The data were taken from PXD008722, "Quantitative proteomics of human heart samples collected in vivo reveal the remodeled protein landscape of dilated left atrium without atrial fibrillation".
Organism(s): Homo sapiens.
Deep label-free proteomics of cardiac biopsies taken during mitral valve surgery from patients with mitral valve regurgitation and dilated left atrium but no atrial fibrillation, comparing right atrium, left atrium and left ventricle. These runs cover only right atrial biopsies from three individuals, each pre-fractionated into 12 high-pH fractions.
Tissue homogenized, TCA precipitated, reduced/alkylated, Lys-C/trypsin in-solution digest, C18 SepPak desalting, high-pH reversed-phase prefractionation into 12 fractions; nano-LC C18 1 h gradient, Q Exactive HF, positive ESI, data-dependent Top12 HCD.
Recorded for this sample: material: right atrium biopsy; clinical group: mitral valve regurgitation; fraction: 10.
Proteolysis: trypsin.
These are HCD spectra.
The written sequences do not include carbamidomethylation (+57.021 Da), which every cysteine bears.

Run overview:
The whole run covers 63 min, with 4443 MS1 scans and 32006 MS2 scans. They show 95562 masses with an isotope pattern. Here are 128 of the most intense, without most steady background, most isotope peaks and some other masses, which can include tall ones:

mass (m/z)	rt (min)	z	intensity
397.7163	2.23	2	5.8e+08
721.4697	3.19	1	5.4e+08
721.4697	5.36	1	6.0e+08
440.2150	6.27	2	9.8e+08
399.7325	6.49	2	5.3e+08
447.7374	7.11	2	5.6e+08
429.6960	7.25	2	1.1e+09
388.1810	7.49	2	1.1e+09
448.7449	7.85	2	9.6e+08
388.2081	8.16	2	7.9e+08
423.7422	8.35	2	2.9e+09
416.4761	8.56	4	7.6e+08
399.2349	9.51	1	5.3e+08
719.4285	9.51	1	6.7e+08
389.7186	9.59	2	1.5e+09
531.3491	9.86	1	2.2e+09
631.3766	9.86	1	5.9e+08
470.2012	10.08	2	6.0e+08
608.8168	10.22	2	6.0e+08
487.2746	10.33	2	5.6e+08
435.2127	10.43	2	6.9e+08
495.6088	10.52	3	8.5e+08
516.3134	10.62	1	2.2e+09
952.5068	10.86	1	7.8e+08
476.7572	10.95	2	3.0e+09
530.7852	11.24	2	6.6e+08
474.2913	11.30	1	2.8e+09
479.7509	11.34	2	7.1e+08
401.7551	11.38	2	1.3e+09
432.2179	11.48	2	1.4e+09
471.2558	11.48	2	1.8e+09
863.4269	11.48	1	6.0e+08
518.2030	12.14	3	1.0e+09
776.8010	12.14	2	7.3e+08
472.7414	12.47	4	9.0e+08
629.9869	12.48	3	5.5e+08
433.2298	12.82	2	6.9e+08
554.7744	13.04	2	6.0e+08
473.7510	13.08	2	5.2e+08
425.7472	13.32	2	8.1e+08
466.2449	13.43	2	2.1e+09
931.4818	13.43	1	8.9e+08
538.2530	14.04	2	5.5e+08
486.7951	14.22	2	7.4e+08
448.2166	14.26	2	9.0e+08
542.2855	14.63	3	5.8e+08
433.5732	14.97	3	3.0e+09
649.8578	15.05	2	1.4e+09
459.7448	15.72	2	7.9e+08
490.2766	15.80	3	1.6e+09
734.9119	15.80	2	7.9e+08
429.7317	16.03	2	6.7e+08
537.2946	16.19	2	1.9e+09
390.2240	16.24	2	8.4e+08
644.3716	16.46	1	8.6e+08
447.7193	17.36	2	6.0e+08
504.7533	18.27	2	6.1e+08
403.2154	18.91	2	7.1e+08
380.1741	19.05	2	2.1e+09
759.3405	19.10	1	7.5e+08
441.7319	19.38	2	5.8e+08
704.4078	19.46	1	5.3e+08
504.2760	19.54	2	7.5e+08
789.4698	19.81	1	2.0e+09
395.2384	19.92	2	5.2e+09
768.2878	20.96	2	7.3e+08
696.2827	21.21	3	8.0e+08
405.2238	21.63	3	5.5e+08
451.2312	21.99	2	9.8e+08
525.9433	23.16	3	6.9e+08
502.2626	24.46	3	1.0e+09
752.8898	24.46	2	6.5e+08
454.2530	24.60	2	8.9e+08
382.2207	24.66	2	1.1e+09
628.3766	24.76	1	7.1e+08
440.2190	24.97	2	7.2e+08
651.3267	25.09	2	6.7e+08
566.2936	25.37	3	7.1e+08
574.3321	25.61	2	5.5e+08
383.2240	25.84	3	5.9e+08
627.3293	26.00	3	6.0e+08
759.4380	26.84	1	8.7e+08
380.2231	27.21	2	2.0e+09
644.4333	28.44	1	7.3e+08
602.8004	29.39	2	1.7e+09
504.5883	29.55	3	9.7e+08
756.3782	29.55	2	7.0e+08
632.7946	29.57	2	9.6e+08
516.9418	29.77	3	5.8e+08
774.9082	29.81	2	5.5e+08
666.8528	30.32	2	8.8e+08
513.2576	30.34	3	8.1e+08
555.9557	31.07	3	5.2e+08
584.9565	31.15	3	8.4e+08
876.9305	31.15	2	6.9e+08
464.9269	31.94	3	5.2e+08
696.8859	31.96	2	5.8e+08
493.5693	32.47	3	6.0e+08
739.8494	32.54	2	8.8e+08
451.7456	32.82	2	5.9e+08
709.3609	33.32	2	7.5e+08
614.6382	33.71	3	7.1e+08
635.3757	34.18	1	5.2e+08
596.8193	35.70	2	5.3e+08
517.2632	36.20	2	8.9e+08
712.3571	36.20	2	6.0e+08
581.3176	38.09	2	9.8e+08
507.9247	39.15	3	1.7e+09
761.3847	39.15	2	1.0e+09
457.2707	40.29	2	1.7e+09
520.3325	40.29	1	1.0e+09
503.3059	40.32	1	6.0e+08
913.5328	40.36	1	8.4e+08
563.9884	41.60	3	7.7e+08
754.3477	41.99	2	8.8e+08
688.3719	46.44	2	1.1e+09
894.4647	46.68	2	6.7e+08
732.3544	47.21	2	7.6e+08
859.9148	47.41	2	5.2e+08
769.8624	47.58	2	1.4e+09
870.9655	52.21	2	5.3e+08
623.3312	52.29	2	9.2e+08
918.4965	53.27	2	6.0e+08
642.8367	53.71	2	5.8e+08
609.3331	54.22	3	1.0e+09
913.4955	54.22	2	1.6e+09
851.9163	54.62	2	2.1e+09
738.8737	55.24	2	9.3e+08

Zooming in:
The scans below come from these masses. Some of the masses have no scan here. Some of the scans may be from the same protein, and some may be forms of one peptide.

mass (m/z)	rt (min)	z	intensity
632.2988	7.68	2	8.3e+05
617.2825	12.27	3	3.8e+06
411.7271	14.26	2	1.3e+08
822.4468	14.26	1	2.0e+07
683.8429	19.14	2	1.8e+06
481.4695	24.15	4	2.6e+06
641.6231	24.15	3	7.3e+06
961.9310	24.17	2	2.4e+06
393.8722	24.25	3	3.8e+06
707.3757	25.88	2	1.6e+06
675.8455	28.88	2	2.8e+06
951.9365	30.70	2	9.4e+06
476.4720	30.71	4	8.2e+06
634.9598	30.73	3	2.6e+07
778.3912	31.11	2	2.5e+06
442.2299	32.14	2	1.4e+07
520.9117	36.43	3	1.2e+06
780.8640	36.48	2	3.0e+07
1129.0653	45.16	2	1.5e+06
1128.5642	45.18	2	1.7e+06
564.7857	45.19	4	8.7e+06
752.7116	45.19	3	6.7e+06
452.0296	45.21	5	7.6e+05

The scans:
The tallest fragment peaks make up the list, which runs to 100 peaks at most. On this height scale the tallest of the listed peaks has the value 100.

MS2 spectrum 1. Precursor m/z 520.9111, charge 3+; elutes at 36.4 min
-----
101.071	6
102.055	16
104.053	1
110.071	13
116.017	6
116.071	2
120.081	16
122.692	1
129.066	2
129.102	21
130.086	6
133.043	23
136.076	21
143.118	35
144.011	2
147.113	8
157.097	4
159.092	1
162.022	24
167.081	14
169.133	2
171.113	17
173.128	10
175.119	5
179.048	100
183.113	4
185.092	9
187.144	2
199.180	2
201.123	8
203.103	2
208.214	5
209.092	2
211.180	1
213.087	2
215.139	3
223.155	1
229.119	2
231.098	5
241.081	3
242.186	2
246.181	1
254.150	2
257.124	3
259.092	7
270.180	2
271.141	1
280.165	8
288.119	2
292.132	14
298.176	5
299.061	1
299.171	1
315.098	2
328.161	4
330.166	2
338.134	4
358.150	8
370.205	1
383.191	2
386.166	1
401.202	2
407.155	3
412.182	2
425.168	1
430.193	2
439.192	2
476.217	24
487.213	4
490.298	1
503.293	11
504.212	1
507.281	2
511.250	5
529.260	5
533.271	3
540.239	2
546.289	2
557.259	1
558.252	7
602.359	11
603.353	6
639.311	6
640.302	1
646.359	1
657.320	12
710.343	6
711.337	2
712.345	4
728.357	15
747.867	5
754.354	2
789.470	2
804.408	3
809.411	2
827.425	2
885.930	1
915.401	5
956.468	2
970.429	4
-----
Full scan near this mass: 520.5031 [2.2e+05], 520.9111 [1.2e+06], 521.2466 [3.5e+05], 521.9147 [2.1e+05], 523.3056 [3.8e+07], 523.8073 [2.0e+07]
Assignments:
ion	m/z
imm Q	101.07
imm E	102.06
imm C(cam)	133.04
a2	143.12
b2	171.11
y1	179.05
b3-H2O	254.15
int(GAQ)	257.12
int(AQA)	271.14
int(PSI-H2O)	280.17
int(TEG)	288.12
y2	292.13
int(PSI)	298.18
int(QAV)	299.17
int(GAQA)	328.16
int(VTE)	330.17
int(AQAV)	370.21
b4-H2O	383.19
int(EGAQ)	386.17
b4	401.20
y4	476.22
b6-H2O	511.25
b6	529.26
b7-H2O	639.31
b7	657.32
b8-H2O	710.34
b8-NH3	711.34
b8	728.36
b9-H2O	809.41
b9	827.43
b10	956.47
Call: AVTEGAQAVEEPSIC
Match probability: 99%
Protein: NADH-ubiquinone oxidoreductase 75 kDa subunit, mitochondrial (NDUFS1, P28331)

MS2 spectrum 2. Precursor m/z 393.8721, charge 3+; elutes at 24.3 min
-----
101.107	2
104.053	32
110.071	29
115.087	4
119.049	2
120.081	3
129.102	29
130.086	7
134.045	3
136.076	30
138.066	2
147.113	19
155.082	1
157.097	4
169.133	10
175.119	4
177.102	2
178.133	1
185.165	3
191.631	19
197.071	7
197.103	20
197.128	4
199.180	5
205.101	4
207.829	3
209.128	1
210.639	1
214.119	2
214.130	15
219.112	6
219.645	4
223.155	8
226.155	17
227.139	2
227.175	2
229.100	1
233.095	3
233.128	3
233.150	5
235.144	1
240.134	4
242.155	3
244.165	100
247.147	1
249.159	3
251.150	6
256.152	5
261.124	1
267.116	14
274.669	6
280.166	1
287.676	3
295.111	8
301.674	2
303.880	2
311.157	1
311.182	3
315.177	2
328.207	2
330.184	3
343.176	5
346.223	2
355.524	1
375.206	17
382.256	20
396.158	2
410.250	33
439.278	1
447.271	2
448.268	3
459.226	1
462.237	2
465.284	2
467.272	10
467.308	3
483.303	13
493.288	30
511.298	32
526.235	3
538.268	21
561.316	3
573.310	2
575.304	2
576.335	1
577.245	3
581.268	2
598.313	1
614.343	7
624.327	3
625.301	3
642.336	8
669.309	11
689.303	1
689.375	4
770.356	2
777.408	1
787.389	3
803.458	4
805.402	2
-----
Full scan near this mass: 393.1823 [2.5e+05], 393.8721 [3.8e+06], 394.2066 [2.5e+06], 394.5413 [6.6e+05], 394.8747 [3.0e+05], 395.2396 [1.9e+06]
Assignments:
ion	m/z
imm K	101.11
imm M	104.05
y1-H2O	129.10
y1-NH3	130.09
imm Y	136.08
y1	147.11
int(PV-CO)	169.13
b2-NH3	197.10
int(PV)	197.13
int(TM-CO)	205.10
b2	214.13
y2-H2O	226.16
y2-NH3	227.14
int(MP)	229.10
int(TM)	233.10
y2	244.17
b5-H2O^2	247.15
b5^2	256.15
y4-NH3^2	261.12
int(MY-CO)	267.12
int(MY)	295.11
b3	311.18
y3	375.21
a4	382.26
int(TMY)	396.16
b4	410.25
a5	483.30
b5-H2O	493.29
b5	511.30
y4	538.27
a6	614.34
b6-H2O	624.33
b6	642.34
y5	669.31
y6	770.36
a7	777.41
b7-H2O	787.39
b7	805.40
Call: GRPVTMYMPK
Match probability: 99%
Protein: Echinoderm microtubule-associated protein-like 1 (EML1, O00423)

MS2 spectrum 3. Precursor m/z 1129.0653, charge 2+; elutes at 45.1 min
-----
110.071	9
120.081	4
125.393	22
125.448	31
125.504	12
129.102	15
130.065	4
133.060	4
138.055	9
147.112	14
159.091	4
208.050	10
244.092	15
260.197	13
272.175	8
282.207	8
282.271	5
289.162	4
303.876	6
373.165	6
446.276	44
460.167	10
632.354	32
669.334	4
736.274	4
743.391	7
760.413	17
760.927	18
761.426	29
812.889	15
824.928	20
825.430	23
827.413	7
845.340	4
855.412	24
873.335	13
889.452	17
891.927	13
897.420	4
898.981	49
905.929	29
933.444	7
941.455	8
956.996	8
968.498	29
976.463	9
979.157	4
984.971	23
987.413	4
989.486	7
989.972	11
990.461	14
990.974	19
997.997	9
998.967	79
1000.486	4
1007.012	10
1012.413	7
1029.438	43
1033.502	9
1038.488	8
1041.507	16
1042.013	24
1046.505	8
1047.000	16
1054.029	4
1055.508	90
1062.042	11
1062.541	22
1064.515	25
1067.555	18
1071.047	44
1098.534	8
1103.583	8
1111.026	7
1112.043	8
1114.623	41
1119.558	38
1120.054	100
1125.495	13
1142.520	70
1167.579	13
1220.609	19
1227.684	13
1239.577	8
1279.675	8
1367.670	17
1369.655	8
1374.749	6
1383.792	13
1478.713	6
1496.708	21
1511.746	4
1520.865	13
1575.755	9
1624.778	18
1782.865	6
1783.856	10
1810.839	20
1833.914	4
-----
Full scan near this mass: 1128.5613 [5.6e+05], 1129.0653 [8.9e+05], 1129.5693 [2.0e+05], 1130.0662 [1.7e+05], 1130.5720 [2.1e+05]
Assignments:
ion	m/z
imm H	110.07
imm F	120.08
y1-H2O	129.10
y1	147.11
imm W	159.09
b2	244.09
y2	260.20
int(WW)	373.17
y3	446.28
b4	460.17
y4	632.35
int(PKEQW)	669.33
b6	736.27
y5-NH3	743.39
y5	760.41
y11^2	760.93
y11^2 M+1	761.43
b13^2	812.89
a7	845.34
int(PKEQWW)	855.41
b7	873.34
y6	889.45
b14-NH3^2	897.42
y13^2	898.98
b14^2	905.93
b15-NH3^2	990.46
b15^2	998.97
y15^2	1007.01
b8-NH3	1012.41
b8	1029.44
b16-H2O^2	1046.51
b16-NH3^2	1047.00
b16^2	1055.51
y16-H2O^2	1062.04
y16-NH3^2	1062.54
y16^2	1071.05
precursor-H2O^2	1119.56
precursor-NH3^2	1120.05
b9-NH3	1125.50
b9	1142.52
y9	1227.68
b10	1239.58
b11	1367.67
y10	1383.79
b12-H2O	1478.71
b12	1496.71
b13	1624.78
b14	1810.84
Call: DQTDFEHRIPKEQWWLK isolated at M+1
Match probability: 99%
Protein: ATP-dependent 6-phosphofructokinase, muscle type (PFKM, P08237)

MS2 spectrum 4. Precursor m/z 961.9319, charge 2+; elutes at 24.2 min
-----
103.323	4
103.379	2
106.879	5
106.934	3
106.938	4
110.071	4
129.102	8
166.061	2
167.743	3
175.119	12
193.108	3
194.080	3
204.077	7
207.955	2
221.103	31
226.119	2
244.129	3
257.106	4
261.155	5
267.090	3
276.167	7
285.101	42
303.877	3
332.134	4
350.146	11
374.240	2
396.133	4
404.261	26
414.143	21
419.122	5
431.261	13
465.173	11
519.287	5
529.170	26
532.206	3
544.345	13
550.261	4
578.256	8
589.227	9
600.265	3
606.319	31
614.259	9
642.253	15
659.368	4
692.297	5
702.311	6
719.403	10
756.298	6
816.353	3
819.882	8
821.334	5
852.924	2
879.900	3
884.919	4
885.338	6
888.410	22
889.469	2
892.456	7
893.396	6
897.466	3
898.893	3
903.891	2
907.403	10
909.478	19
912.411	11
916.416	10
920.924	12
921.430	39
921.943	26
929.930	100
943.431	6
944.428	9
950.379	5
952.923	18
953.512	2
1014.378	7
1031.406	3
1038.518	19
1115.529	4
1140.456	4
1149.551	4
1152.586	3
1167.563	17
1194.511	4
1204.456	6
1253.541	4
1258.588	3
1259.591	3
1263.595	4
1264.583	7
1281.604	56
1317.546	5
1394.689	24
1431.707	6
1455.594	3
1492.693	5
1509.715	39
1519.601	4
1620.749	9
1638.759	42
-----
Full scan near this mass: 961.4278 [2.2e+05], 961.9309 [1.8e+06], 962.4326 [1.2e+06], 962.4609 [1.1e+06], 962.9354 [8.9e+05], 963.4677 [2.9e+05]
Assignments:
ion	m/z
imm H	110.07
y1	175.12
b2-CH4SO	221.10
int(DK)	244.13
a2	257.11
b2-H2O	267.09
y2	276.17
b2	285.10
b3-CH4SO	350.15
b3-H2O	396.13
y3	404.26
b3	414.14
b4-CH4SO	465.17
y4	519.29
b4	529.17
b5-CH4SO	578.26
y5	606.32
a5	614.26
b5	642.25
b6-CH4SO	692.30
y6	719.40
b6	756.30
y13^2	819.88
y14-NH3^2	879.90
b7	885.34
y14^2	888.41
y7-NH3	892.46
y7	909.48
precursor-CH4SO^2	929.93
b8-CH4SO	950.38
precursor-H2O^2	952.92
b8	1014.38
y8	1038.52
b9-CH4SO	1140.46
y9-H2O	1149.55
y9	1167.56
b9	1204.46
b10-CH4SO	1253.54
y10-H2O	1263.60
y10-NH3	1264.58
y10	1281.60
b10	1317.55
y11	1394.69
b12-CH4SO	1455.59
y12-NH3	1492.69
y12	1509.72
b12	1519.60
y13-H2O	1620.75
y13	1638.76
Call: M(+15.99)HEDINEEW(+3.99)ISDKTR
Match probability: 90%
Protein: NADH-ubiquinone oxidoreductase 75 kDa subunit, mitochondrial (NDUFS1, P28331)

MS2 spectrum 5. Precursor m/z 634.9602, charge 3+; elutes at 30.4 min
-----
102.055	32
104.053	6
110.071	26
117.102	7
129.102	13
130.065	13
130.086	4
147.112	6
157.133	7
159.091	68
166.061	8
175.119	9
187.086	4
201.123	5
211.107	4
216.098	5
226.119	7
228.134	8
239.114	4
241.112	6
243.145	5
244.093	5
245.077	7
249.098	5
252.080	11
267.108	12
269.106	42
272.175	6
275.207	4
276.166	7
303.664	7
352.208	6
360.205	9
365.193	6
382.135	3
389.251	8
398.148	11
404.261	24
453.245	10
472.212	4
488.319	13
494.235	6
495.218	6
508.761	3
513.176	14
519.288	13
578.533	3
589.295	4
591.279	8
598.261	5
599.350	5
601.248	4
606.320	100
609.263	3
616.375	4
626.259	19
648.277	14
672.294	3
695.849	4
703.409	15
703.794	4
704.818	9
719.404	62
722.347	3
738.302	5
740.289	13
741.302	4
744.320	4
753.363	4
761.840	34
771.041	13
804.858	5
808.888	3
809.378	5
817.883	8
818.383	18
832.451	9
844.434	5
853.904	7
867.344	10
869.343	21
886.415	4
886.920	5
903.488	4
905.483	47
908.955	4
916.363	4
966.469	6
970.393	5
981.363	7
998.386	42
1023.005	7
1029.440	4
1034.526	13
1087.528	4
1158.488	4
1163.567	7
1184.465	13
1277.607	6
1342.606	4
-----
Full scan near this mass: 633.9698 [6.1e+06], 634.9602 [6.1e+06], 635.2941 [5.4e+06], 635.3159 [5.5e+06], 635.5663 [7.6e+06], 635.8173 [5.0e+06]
Relative to scan 4, this peptide measures about 19.99 Da lighter. Shared peaks include scan 4's y1, y2, y3, y4, y5 and y6. Moved by the same mass: that scan's b9 to 1184.47.
Assignments:
ion	m/z
imm E	102.06
imm M	104.05
imm H	110.07
imm W	159.09
y1	175.12
int(IS)	201.12
int(NE-CO)	216.10
int(IN)	228.13
int(HE-CO)	239.11
a2	241.11
int(NE)	244.09
int(ED)	245.08
int(HE-H2O)	249.10
int(HE)	267.11
b2	269.11
y2	276.17
y5^2	303.66
y6^2	360.21
int(HED)	382.14
b3	398.15
y3	404.26
y7^2	453.25
int(HEDI)	495.22
y8-H2O^2	508.76
b4	513.18
y4	519.29
y5-NH3	589.30
y14^3	591.28
a5	598.26
y5	606.32
b5	626.26
y11^2	695.85
y6	719.40
b12-H2O^2	741.30
y12^2	753.36
y13-NH3^2	809.38
y13^2	817.88
b7	869.34
y14^2	886.42
y14^2 M+1	886.92
y7	905.48
a8	970.39
b8-NH3	981.36
b8	998.39
y8	1034.53
y9	1163.57
b9	1184.47
y10	1277.61
Call: MHEDINEEWISDKTR
Match probability: 99%
Protein: NADH-ubiquinone oxidoreductase 75 kDa subunit, mitochondrial (NDUFS1, P28331)

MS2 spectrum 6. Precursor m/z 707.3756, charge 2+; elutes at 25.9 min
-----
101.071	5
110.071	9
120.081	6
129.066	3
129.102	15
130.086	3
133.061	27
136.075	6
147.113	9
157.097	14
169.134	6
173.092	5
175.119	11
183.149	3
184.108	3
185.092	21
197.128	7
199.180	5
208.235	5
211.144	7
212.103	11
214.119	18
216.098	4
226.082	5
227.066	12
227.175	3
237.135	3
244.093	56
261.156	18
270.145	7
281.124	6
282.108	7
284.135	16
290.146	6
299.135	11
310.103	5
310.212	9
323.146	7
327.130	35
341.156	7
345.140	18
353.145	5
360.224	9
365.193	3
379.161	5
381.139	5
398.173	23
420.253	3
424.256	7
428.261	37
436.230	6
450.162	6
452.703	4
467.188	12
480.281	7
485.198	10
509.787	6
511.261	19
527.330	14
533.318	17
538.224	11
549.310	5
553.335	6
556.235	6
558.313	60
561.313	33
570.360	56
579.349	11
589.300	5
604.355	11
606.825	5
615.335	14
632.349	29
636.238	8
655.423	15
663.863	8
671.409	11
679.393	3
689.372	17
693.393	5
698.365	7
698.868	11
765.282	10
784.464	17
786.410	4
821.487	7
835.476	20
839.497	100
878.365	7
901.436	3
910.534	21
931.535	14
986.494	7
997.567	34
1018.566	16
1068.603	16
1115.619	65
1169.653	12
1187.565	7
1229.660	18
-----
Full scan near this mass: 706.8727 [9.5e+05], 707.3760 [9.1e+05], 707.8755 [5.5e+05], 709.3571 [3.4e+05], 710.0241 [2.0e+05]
Assignments:
ion	m/z
imm F	120.08
a2	157.10
y1	175.12
b2	185.09
b3-H2O	281.12
b3-NH3	282.11
b3	299.14
b4-NH3	379.16
y4	428.26
y9^2	509.79
y5	527.33
y10-H2O^2	549.31
y10^2	558.31
int(PSFEK)	589.30
y11-NH3^2	606.83
y11^2	615.34
y6	655.42
y12^2	663.86
precursor-H2O^2	698.37
precursor-NH3^2	698.87
y7	784.46
y8	931.54
b9	986.49
y9	1018.57
y10	1115.62
y11	1229.66
Call: SPNPSFEKVPVGR
Match probability: 99%
Protein: ATP-dependent RNA helicase DHX29 (DHX29, Q7Z478)
Probably co-isolated: DQTASAPATPLVNK [z=2] - y1 147.11, b2 244.09, y2 261.16, b3 345.14, y3 360.22, y5 570.36, y6 671.41, y8 839.50, y9 910.53, y10 997.57, y11 1068.60, y12 1169.65

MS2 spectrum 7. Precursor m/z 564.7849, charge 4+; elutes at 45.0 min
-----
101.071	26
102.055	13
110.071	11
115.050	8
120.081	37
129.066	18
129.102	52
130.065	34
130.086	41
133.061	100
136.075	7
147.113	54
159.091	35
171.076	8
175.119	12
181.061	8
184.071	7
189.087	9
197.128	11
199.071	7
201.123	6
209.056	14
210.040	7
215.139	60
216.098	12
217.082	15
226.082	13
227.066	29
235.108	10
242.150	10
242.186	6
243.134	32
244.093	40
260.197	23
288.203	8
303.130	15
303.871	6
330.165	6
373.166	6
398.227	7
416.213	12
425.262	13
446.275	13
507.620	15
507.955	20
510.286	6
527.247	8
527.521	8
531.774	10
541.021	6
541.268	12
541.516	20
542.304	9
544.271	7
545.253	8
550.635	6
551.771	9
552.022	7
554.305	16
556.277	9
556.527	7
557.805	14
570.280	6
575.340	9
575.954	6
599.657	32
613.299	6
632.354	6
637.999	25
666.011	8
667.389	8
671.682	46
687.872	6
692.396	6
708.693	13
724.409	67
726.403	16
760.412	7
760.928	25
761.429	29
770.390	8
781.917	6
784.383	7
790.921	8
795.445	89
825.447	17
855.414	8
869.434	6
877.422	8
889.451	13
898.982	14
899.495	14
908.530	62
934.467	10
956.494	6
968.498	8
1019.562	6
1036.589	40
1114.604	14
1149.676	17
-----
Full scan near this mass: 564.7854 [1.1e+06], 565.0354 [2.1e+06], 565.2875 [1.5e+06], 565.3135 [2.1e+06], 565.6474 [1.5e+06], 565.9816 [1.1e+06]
Assignments:
ion	m/z
imm Q	101.07
imm E	102.06
imm H	110.07
imm F	120.08
y1-H2O	129.10
y1-NH3	130.09
y1	147.11
imm W	159.09
a2	216.10
b2-H2O	226.08
b2-NH3	227.07
y2-H2O	242.19
b2	244.09
y2	260.20
y3	446.28
y11^3	507.62
y11^3 M+1	507.96
y12^3	550.64
y8^2	557.81
int(FEHR)	570.28
y13^3	599.66
y4	632.35
y14^3	638.00
y15^3	671.68
y10^2	692.40
y5	760.41
y11^2	760.93
y11^2 M+1	761.43
y12^2	825.45
int(PKEQWW)	855.41
y6	889.45
y13^2	898.98
y14^2	956.49
y8	1114.60
Call: DQTDFEHRIPKEQWWLK
Match probability: 99%
Protein: ATP-dependent 6-phosphofructokinase, muscle type (PFKM, P08237)
Probably co-isolated: LESSQLQIAGLEHLR [z=3] - y1 175.12, b2 243.13, y2 288.20, b3 330.17, y3 425.26, b5 545.25, y4 554.31, y5 667.39, y6 724.41, y7 795.45, y8 908.53, y9 1036.59, y10 1149.68

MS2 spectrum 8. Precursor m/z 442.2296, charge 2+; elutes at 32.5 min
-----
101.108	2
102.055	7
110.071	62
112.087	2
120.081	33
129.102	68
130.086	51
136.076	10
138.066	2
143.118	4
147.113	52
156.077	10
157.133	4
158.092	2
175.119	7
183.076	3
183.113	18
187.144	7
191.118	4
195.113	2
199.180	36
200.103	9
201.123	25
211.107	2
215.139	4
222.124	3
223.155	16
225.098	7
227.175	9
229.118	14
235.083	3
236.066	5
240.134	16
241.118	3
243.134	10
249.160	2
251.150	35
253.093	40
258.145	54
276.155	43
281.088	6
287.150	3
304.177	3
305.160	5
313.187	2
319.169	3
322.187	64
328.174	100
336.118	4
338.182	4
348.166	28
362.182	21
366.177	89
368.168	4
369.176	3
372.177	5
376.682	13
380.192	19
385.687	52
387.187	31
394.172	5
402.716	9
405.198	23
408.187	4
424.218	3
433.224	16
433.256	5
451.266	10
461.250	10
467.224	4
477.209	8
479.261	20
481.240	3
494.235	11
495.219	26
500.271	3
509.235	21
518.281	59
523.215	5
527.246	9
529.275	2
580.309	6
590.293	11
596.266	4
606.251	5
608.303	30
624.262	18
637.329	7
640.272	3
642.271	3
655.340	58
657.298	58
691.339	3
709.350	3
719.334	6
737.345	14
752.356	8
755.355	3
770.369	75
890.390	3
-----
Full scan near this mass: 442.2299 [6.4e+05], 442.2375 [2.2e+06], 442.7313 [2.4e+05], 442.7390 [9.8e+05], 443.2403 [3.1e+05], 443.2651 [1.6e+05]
Assignments:
ion	m/z
imm K	101.11
imm E	102.06
imm H	110.07
y1-H2O	129.10
y1-NH3	130.09
y1	147.11
a2	223.16
b2	251.15
a3	338.18
b3-H2O	348.17
b3	366.18
b6^2	369.18
int(EEI)	372.18
precursor-H2O^2	433.22
a4	467.22
b4-H2O	477.21
b4	495.22
y4-H2O	500.27
y4	518.28
a5	596.27
b5-H2O	606.25
b5	624.26
a6	709.35
b6-H2O	719.33
b6	737.35
Call: HLDEEIK
Match probability: 30%
Protein: Suppression of tumorigenicity 18 protein (ST18, O60284), if the peptide is right

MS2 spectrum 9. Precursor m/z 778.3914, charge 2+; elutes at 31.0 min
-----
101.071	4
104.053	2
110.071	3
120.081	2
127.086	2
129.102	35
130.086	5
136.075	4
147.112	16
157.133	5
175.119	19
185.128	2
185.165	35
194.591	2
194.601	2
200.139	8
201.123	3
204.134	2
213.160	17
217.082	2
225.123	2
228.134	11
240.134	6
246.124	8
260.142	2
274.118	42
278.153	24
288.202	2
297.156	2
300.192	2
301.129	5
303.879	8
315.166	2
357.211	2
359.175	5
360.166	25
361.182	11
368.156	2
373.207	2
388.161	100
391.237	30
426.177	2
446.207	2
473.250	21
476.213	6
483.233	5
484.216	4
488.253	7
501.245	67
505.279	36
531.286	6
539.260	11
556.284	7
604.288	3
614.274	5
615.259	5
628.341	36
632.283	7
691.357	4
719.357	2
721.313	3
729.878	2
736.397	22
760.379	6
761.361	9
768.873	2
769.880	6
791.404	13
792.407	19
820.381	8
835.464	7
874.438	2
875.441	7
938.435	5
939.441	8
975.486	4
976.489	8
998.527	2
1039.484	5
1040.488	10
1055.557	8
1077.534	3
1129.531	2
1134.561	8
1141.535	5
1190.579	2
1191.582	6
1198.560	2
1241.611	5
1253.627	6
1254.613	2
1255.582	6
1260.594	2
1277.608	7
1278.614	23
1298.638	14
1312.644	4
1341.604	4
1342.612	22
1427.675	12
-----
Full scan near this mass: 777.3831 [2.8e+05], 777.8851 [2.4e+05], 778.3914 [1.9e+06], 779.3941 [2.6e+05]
Assignments:
ion	m/z
imm Y	136.08
y1	175.12
b2-H2O	240.13
y2	288.20
b3-H2O	297.16
b3	315.17
b7	721.31
y6	736.40
precursor-NH3^2	769.88
b8	820.38
y7	835.46
y8	998.53
y9	1055.56
y11	1241.61
y12	1298.64
y13	1427.68
Call: KEGGEGYVPTSYLR
Match probability: 90%
Protein: Cdc42-interacting protein 4 (TRIP10, Q15642)

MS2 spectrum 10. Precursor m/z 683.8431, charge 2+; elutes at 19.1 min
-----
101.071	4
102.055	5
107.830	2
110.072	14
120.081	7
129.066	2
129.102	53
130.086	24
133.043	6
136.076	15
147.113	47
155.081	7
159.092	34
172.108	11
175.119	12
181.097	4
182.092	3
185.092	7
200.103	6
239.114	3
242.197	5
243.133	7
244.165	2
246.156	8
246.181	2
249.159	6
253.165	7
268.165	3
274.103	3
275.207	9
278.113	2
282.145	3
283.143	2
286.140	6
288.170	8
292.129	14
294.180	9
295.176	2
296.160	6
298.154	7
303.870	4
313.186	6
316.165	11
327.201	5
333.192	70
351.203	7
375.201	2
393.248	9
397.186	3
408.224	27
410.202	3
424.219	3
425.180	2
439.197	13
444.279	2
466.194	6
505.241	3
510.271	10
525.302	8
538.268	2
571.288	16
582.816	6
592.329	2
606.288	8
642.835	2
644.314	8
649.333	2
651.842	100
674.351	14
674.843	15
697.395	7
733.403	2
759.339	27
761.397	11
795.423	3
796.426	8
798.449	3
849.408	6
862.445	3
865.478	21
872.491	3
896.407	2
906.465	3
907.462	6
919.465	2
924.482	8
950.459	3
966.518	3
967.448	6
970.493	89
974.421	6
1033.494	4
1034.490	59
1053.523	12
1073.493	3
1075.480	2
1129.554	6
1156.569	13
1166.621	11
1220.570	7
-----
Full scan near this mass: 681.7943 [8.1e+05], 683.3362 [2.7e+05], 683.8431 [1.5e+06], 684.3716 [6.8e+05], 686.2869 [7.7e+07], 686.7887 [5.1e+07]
Assignments:
ion	m/z
y1-H2O	129.10
y1-NH3	130.09
y1	147.11
imm W	159.09
a2	242.20
b2-NH3	253.17
int(TGD)	274.10
y2-NH3	316.17
y2	333.19
y4	505.24
y5	606.29
b6-H2O	644.31
precursor-CH4SO^2	651.84
precursor-H2O^2	674.84
b7-CH4SO	697.40
a7	733.40
b7	761.40
b8-CH4SO	798.45
y8	849.41
b8	862.45
b9	919.47
y9	950.46
b10-CH4SO	970.49
y10-CH4SO	1033.49
b10	1034.49
b11-CH4SO	1156.57
b11	1220.57
Call: IRM(+15.99)TSGVTGDWK
Match probability: 99%
Protein: NADH-ubiquinone oxidoreductase 75 kDa subunit, mitochondrial (NDUFS1, P28331)

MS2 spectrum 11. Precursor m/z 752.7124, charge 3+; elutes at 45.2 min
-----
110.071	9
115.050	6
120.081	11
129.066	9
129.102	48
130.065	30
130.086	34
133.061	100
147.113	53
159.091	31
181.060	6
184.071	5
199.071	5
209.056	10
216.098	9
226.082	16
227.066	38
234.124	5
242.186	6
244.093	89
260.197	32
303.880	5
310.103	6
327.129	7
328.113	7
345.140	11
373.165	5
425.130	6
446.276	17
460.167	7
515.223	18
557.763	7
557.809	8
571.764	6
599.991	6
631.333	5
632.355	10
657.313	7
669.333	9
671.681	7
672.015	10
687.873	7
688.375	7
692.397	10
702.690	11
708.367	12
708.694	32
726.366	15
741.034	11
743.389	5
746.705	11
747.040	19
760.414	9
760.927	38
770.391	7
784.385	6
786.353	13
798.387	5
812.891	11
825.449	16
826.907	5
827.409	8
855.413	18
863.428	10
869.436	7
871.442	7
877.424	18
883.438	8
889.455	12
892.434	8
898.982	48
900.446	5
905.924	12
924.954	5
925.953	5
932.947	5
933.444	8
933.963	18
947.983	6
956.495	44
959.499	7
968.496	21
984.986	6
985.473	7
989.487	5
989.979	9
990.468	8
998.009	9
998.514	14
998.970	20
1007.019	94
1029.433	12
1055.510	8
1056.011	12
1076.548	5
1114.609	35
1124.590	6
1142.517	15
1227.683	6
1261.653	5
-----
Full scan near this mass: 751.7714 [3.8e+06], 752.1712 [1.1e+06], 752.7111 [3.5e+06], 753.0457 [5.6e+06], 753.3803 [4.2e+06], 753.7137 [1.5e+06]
Same neutral mass as scan 7, in a different charge state and at about the same time. The peaks in common include that scan's y8, y8^2, y10^2, y11^2, y12^2, y13^2, y14^2 and y15^3.
Assignments:
ion	m/z
imm H	110.07
imm F	120.08
y1-H2O	129.10
y1-NH3	130.09
y1	147.11
imm W	159.09
a2	216.10
b2-H2O	226.08
b2-NH3	227.07
y2-H2O	242.19
b2	244.09
y2	260.20
b3-H2O	327.13
b3-NH3	328.11
b3	345.14
int(WW)	373.17
y3	446.28
b4	460.17
b8^2	515.22
y8^2	557.81
b9^2	571.76
y4	632.36
int(PKEQW)	669.33
y15^3	671.68
y15^3 M+1	672.02
y10^2	692.40
y5-NH3	743.39
precursor-H2O^3	746.71
precursor-NH3^3	747.04
y5	760.41
y11^2	760.93
b13^2	812.89
y12^2	825.45
int(PKEQWW)	855.41
y6-H2O	871.44
y6	889.46
y13^2	898.98
b14^2	905.92
y14-NH3^2	947.98
y14^2	956.50
y15-H2O^2	998.01
y15-NH3^2	998.51
b15^2	998.97
y15^2	1007.02
b8	1029.43
b16^2	1055.51
b16^2 M+1	1056.01
y8	1114.61
b9	1142.52
y9	1227.68
Call: DQTDFEHRIPKEQWWLK
Match probability: 99%
Protein: ATP-dependent 6-phosphofructokinase, muscle type (PFKM, P08237)

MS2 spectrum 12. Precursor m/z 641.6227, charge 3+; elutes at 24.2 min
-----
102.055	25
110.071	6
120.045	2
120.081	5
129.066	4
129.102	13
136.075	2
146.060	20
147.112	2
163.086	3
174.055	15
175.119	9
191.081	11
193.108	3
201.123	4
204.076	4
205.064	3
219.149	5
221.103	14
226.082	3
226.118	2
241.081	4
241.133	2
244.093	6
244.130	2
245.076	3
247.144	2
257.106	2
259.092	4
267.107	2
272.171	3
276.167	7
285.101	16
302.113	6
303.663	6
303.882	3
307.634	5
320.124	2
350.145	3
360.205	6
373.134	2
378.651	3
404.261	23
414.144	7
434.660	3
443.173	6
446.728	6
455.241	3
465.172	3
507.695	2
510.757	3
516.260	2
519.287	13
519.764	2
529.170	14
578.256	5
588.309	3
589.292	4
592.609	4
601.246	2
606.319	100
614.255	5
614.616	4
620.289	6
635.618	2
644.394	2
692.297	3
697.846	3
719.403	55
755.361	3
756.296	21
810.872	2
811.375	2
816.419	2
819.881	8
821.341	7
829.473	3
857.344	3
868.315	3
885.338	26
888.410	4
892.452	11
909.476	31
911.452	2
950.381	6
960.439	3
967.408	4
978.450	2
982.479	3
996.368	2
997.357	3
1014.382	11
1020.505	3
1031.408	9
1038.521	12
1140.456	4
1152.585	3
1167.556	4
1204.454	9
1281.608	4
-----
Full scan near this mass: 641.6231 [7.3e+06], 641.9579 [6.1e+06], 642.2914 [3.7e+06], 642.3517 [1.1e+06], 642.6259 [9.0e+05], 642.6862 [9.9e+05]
The same neutral mass as scan 4, in a different charge state and at about the same time. The peaks in common include scan 4's y5, y6, y7, y8, y9, y10, y13^2 and y14^2.
Assignments:
ion	m/z
imm E	102.06
imm H	110.07
y1	175.12
int(IS)	201.12
b2-CH4SO	221.10
int(NE-H2O)	226.08
int(EE-H2O)	241.08
int(NE)	244.09
int(DK)	244.13
int(ED)	245.08
a2	257.11
int(EE)	259.09
int(HE)	267.11
y2	276.17
b2	285.10
int(EW(+3.99)-H2O)	302.11
y5^2	303.66
int(EW(+3.99))	320.12
b3-CH4SO	350.15
y6^2	360.21
int(NEE)	373.13
b6^2	378.65
y3	404.26
b3	414.14
b7-NH3^2	434.66
b7^2	443.17
y7-NH3^2	446.73
y7^2	455.24
b4-CH4SO	465.17
b8^2	507.70
y8-H2O^2	510.76
y4	519.29
y8^2	519.76
b4	529.17
b5-CH4SO	578.26
y5-H2O	588.31
y5-NH3	589.29
y14^3	592.61
y5	606.32
precursor-CH4SO^3	620.29
precursor-H2O^3	635.62
b6-CH4SO	692.30
y11^2	697.85
y6	719.40
y12^2	755.36
b6	756.30
y13-H2O^2	810.87
y13-NH3^2	811.38
y13^2	819.88
b7-CH4SO	821.34
a7	857.34
b7-NH3	868.32
b7	885.34
y14^2	888.41
y7-NH3	892.45
y7	909.48
b8-CH4SO	950.38
b8-H2O	996.37
b8-NH3	997.36
b8	1014.38
y8-H2O	1020.51
y8	1038.52
b9-CH4SO	1140.46
y9	1167.56
b9	1204.45
y10	1281.61
Call: M(+15.99)HEDINEEW(+3.99)ISDKTR
Match probability: 90%
Protein: NADH-ubiquinone oxidoreductase 75 kDa subunit, mitochondrial (NDUFS1, P28331)

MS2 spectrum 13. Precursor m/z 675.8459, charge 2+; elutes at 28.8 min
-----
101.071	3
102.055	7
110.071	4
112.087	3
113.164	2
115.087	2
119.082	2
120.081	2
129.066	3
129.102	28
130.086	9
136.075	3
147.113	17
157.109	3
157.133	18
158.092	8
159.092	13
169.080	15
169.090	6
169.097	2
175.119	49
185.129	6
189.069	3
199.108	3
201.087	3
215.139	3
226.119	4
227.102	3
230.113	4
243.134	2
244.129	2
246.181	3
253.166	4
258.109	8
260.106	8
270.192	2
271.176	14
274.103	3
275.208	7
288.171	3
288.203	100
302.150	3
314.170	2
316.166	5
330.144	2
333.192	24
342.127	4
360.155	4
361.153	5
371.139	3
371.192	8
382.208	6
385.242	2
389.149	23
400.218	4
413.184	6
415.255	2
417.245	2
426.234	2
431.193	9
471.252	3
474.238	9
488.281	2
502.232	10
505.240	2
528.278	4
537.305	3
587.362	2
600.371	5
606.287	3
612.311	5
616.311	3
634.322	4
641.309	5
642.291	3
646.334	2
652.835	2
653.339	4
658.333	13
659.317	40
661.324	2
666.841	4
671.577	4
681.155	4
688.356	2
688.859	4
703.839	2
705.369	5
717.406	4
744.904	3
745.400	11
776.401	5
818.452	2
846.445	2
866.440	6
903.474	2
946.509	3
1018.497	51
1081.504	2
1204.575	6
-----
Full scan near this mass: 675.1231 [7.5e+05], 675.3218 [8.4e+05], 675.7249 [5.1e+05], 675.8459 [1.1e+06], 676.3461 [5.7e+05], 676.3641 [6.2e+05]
Relative to scan 10, the neutral mass is about 15.99 Da lighter. The peaks in common include that scan's y1, y2, y4 and y5. Moved by the same mass: scan 10's b7 to 745.40, b8 to 846.45, b9 to 903.47, b10 to 1018.50, b11 to 1204.58.
Assignments:
ion	m/z
imm R-NH3	112.09
y1-H2O	129.10
y1-NH3	130.09
y1	147.11
imm W	159.09
int(SGV-H2O)	226.12
int(SGV)	244.13
b2-NH3	253.17
b2	270.19
int(TGD)	274.10
y2-NH3	316.17
y2	333.19
y3-NH3	431.19
y4	505.24
y5	606.29
b6	646.33
precursor-H2O^2	666.84
a7	717.41
b7	745.40
a8	818.45
b8	846.45
b9	903.47
b10	1018.50
y10	1081.50
b11	1204.58
Call: IRMTSGVTGDWK
Match probability: 99%
Protein: NADH-ubiquinone oxidoreductase 75 kDa subunit, mitochondrial (NDUFS1, P28331)

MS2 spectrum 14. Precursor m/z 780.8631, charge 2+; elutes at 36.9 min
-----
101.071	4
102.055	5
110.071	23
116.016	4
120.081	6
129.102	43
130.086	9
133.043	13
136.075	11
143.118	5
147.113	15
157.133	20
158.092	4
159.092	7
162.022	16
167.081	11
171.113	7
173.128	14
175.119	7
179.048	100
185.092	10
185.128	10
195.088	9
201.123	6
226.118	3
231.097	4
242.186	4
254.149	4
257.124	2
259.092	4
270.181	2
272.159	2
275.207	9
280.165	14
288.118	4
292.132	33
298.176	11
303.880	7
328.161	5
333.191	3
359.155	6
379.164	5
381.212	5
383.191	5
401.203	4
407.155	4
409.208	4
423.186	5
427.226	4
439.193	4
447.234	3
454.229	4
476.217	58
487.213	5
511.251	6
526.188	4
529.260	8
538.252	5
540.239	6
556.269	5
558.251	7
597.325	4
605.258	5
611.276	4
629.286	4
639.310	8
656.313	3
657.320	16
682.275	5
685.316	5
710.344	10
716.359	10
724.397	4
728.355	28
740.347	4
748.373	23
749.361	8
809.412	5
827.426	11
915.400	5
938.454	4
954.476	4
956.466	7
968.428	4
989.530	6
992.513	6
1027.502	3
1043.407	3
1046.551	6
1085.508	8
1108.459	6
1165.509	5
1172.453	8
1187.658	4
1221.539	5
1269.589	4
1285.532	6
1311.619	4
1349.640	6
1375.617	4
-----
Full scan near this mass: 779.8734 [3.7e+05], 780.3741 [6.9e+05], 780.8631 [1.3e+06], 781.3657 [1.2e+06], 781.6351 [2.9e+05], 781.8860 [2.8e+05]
Same neutral mass as scan 1, in a different charge state and at about the same time. The peaks in common include that scan's b6, b7, b8, b9, b10, y1, y2 and y4.
Assignments:
ion	m/z
imm Q	101.07
imm E	102.06
imm C(cam)	133.04
a2	143.12
b2	171.11
y1	179.05
b3-H2O	254.15
int(GAQ)	257.12
b3	272.16
int(PSI-H2O)	280.17
int(TEG)	288.12
y2	292.13
int(PSI)	298.18
int(GAQA)	328.16
int(TEGA)	359.16
y3	379.16
b4-H2O	383.19
b4	401.20
y4	476.22
b6-H2O	511.25
b6	529.26
y5	605.26
b7-H2O	639.31
b7	657.32
b8-H2O	710.34
b8	728.36
b9-H2O	809.41
b9	827.43
b10-H2O	938.45
b10	956.47
b11	1085.51
b13	1269.59
Call: AVTEGAQAVEEPSIC
Match probability: 99%
Protein: NADH-ubiquinone oxidoreductase 75 kDa subunit, mitochondrial (NDUFS1, P28331)

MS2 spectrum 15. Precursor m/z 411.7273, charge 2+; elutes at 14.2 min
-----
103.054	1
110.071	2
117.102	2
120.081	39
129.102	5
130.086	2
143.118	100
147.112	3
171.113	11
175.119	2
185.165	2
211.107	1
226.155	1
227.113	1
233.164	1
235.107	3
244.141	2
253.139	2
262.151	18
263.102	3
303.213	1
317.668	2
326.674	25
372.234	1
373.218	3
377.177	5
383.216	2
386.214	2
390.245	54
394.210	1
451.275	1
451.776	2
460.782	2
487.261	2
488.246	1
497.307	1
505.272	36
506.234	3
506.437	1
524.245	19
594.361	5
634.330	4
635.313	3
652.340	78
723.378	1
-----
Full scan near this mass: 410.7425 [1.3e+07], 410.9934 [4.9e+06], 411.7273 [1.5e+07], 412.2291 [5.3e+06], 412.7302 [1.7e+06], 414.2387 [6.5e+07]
Assignments:
ion	m/z
imm F	120.08
y1-H2O	129.10
y1-NH3	130.09
a2	143.12
y1	147.11
b2	171.11
int(FD-CO)	235.11
int(SR)	244.14
y4^2	253.14
int(FD)	263.10
y2	303.21
y5-H2O^2	317.67
y5^2	326.67
y3-H2O	372.23
y3-NH3	373.22
y6^2	383.22
y3	390.25
y4-H2O	487.26
y4-NH3	488.25
y4	505.27
int(FDSR)	506.23
y5-H2O	634.33
y5-NH3	635.31
y5	652.34
Call: GIFDSRK
Match probability: 99%
Protein: ATP-dependent 6-phosphofructokinase, muscle type (PFKM, P08237)

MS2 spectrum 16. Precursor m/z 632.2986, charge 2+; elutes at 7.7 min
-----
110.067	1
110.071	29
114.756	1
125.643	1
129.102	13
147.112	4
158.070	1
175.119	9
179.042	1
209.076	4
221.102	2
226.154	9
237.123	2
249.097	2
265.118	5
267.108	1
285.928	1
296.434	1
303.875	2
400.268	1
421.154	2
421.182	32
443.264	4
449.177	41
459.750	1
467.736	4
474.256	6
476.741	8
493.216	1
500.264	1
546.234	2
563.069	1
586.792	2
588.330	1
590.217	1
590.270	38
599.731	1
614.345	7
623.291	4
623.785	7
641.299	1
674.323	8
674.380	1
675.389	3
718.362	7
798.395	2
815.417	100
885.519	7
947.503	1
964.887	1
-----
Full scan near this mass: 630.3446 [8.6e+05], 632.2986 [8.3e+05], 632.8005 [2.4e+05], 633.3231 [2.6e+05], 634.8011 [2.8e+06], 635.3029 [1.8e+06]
Assignments:
ion	m/z
imm H	110.07
y1	175.12
int(PK)	226.15
int(EH-H2O)	249.10
int(EH)	267.11
a4	421.18
b4	449.18
y8-H2O^2	467.74
y8^2	476.74
y4	493.22
b5	546.23
y5	590.27
precursor-H2O^2	623.29
precursor-NH3^2	623.79
b6	674.32
y6	718.36
y7-NH3	798.40
y7	815.42
Call: (-17.03)-QAEHPKPSACR
Match probability: 99%
Protein: Cyclin-dependent kinase inhibitor 1B (CDKN1B, P46527)

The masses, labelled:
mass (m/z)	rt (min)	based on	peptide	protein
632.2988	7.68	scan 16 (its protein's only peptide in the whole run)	(-17.03)-QAEHPKPSACR	CDKN1B (rests on one peptide)
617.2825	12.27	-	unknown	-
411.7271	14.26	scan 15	GIFDSRK	PFKM
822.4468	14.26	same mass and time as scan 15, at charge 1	GIFDSRK	PFKM
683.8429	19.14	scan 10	IRM(+15.99)TSGVTGDWK	NDUFS1
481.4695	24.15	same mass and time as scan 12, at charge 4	M(+15.99)HEDINEEW(+3.99)ISDKTR	NDUFS1
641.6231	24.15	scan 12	M(+15.99)HEDINEEW(+3.99)ISDKTR	NDUFS1
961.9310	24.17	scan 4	M(+15.99)HEDINEEW(+3.99)ISDKTR	NDUFS1
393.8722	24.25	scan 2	GRPVTMYMPK	EML1
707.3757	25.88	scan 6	SPNPSFEKVPVGR	DHX29
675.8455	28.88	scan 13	IRMTSGVTGDWK	NDUFS1
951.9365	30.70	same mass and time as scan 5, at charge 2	MHEDINEEWISDKTR	NDUFS1
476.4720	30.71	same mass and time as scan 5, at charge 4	MHEDINEEWISDKTR	NDUFS1
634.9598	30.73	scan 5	MHEDINEEWISDKTR	NDUFS1
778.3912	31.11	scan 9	KEGGEGYVPTSYLR	TRIP10
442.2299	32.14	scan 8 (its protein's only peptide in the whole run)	HLDEEIK (only a guess)	ST18, if the peptide is right (rests on one peptide)
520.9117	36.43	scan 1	AVTEGAQAVEEPSIC	NDUFS1
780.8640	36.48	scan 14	AVTEGAQAVEEPSIC	NDUFS1
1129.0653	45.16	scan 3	DQTDFEHRIPKEQWWLK isolated at M+1	PFKM
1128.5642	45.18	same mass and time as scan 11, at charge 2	DQTDFEHRIPKEQWWLK	PFKM
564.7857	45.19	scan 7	DQTDFEHRIPKEQWWLK	PFKM
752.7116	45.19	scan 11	DQTDFEHRIPKEQWWLK	PFKM
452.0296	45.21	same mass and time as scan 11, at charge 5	DQTDFEHRIPKEQWWLK	PFKM

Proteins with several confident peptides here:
- Scans 1, 4, 5, 10, 12, 13 and 14: 3 peptides of NADH-ubiquinone oxidoreductase 75 kDa subunit, mitochondrial (NDUFS1, P28331). These scans cover residues 277-291, 500-511 and 713-727 of its 727 residues.
- Scans 3, 7, 11 and 15: 2 peptides of ATP-dependent 6-phosphofructokinase, muscle type (PFKM, P08237). These scans cover residues 650-656 and 728-744 of its 780 residues.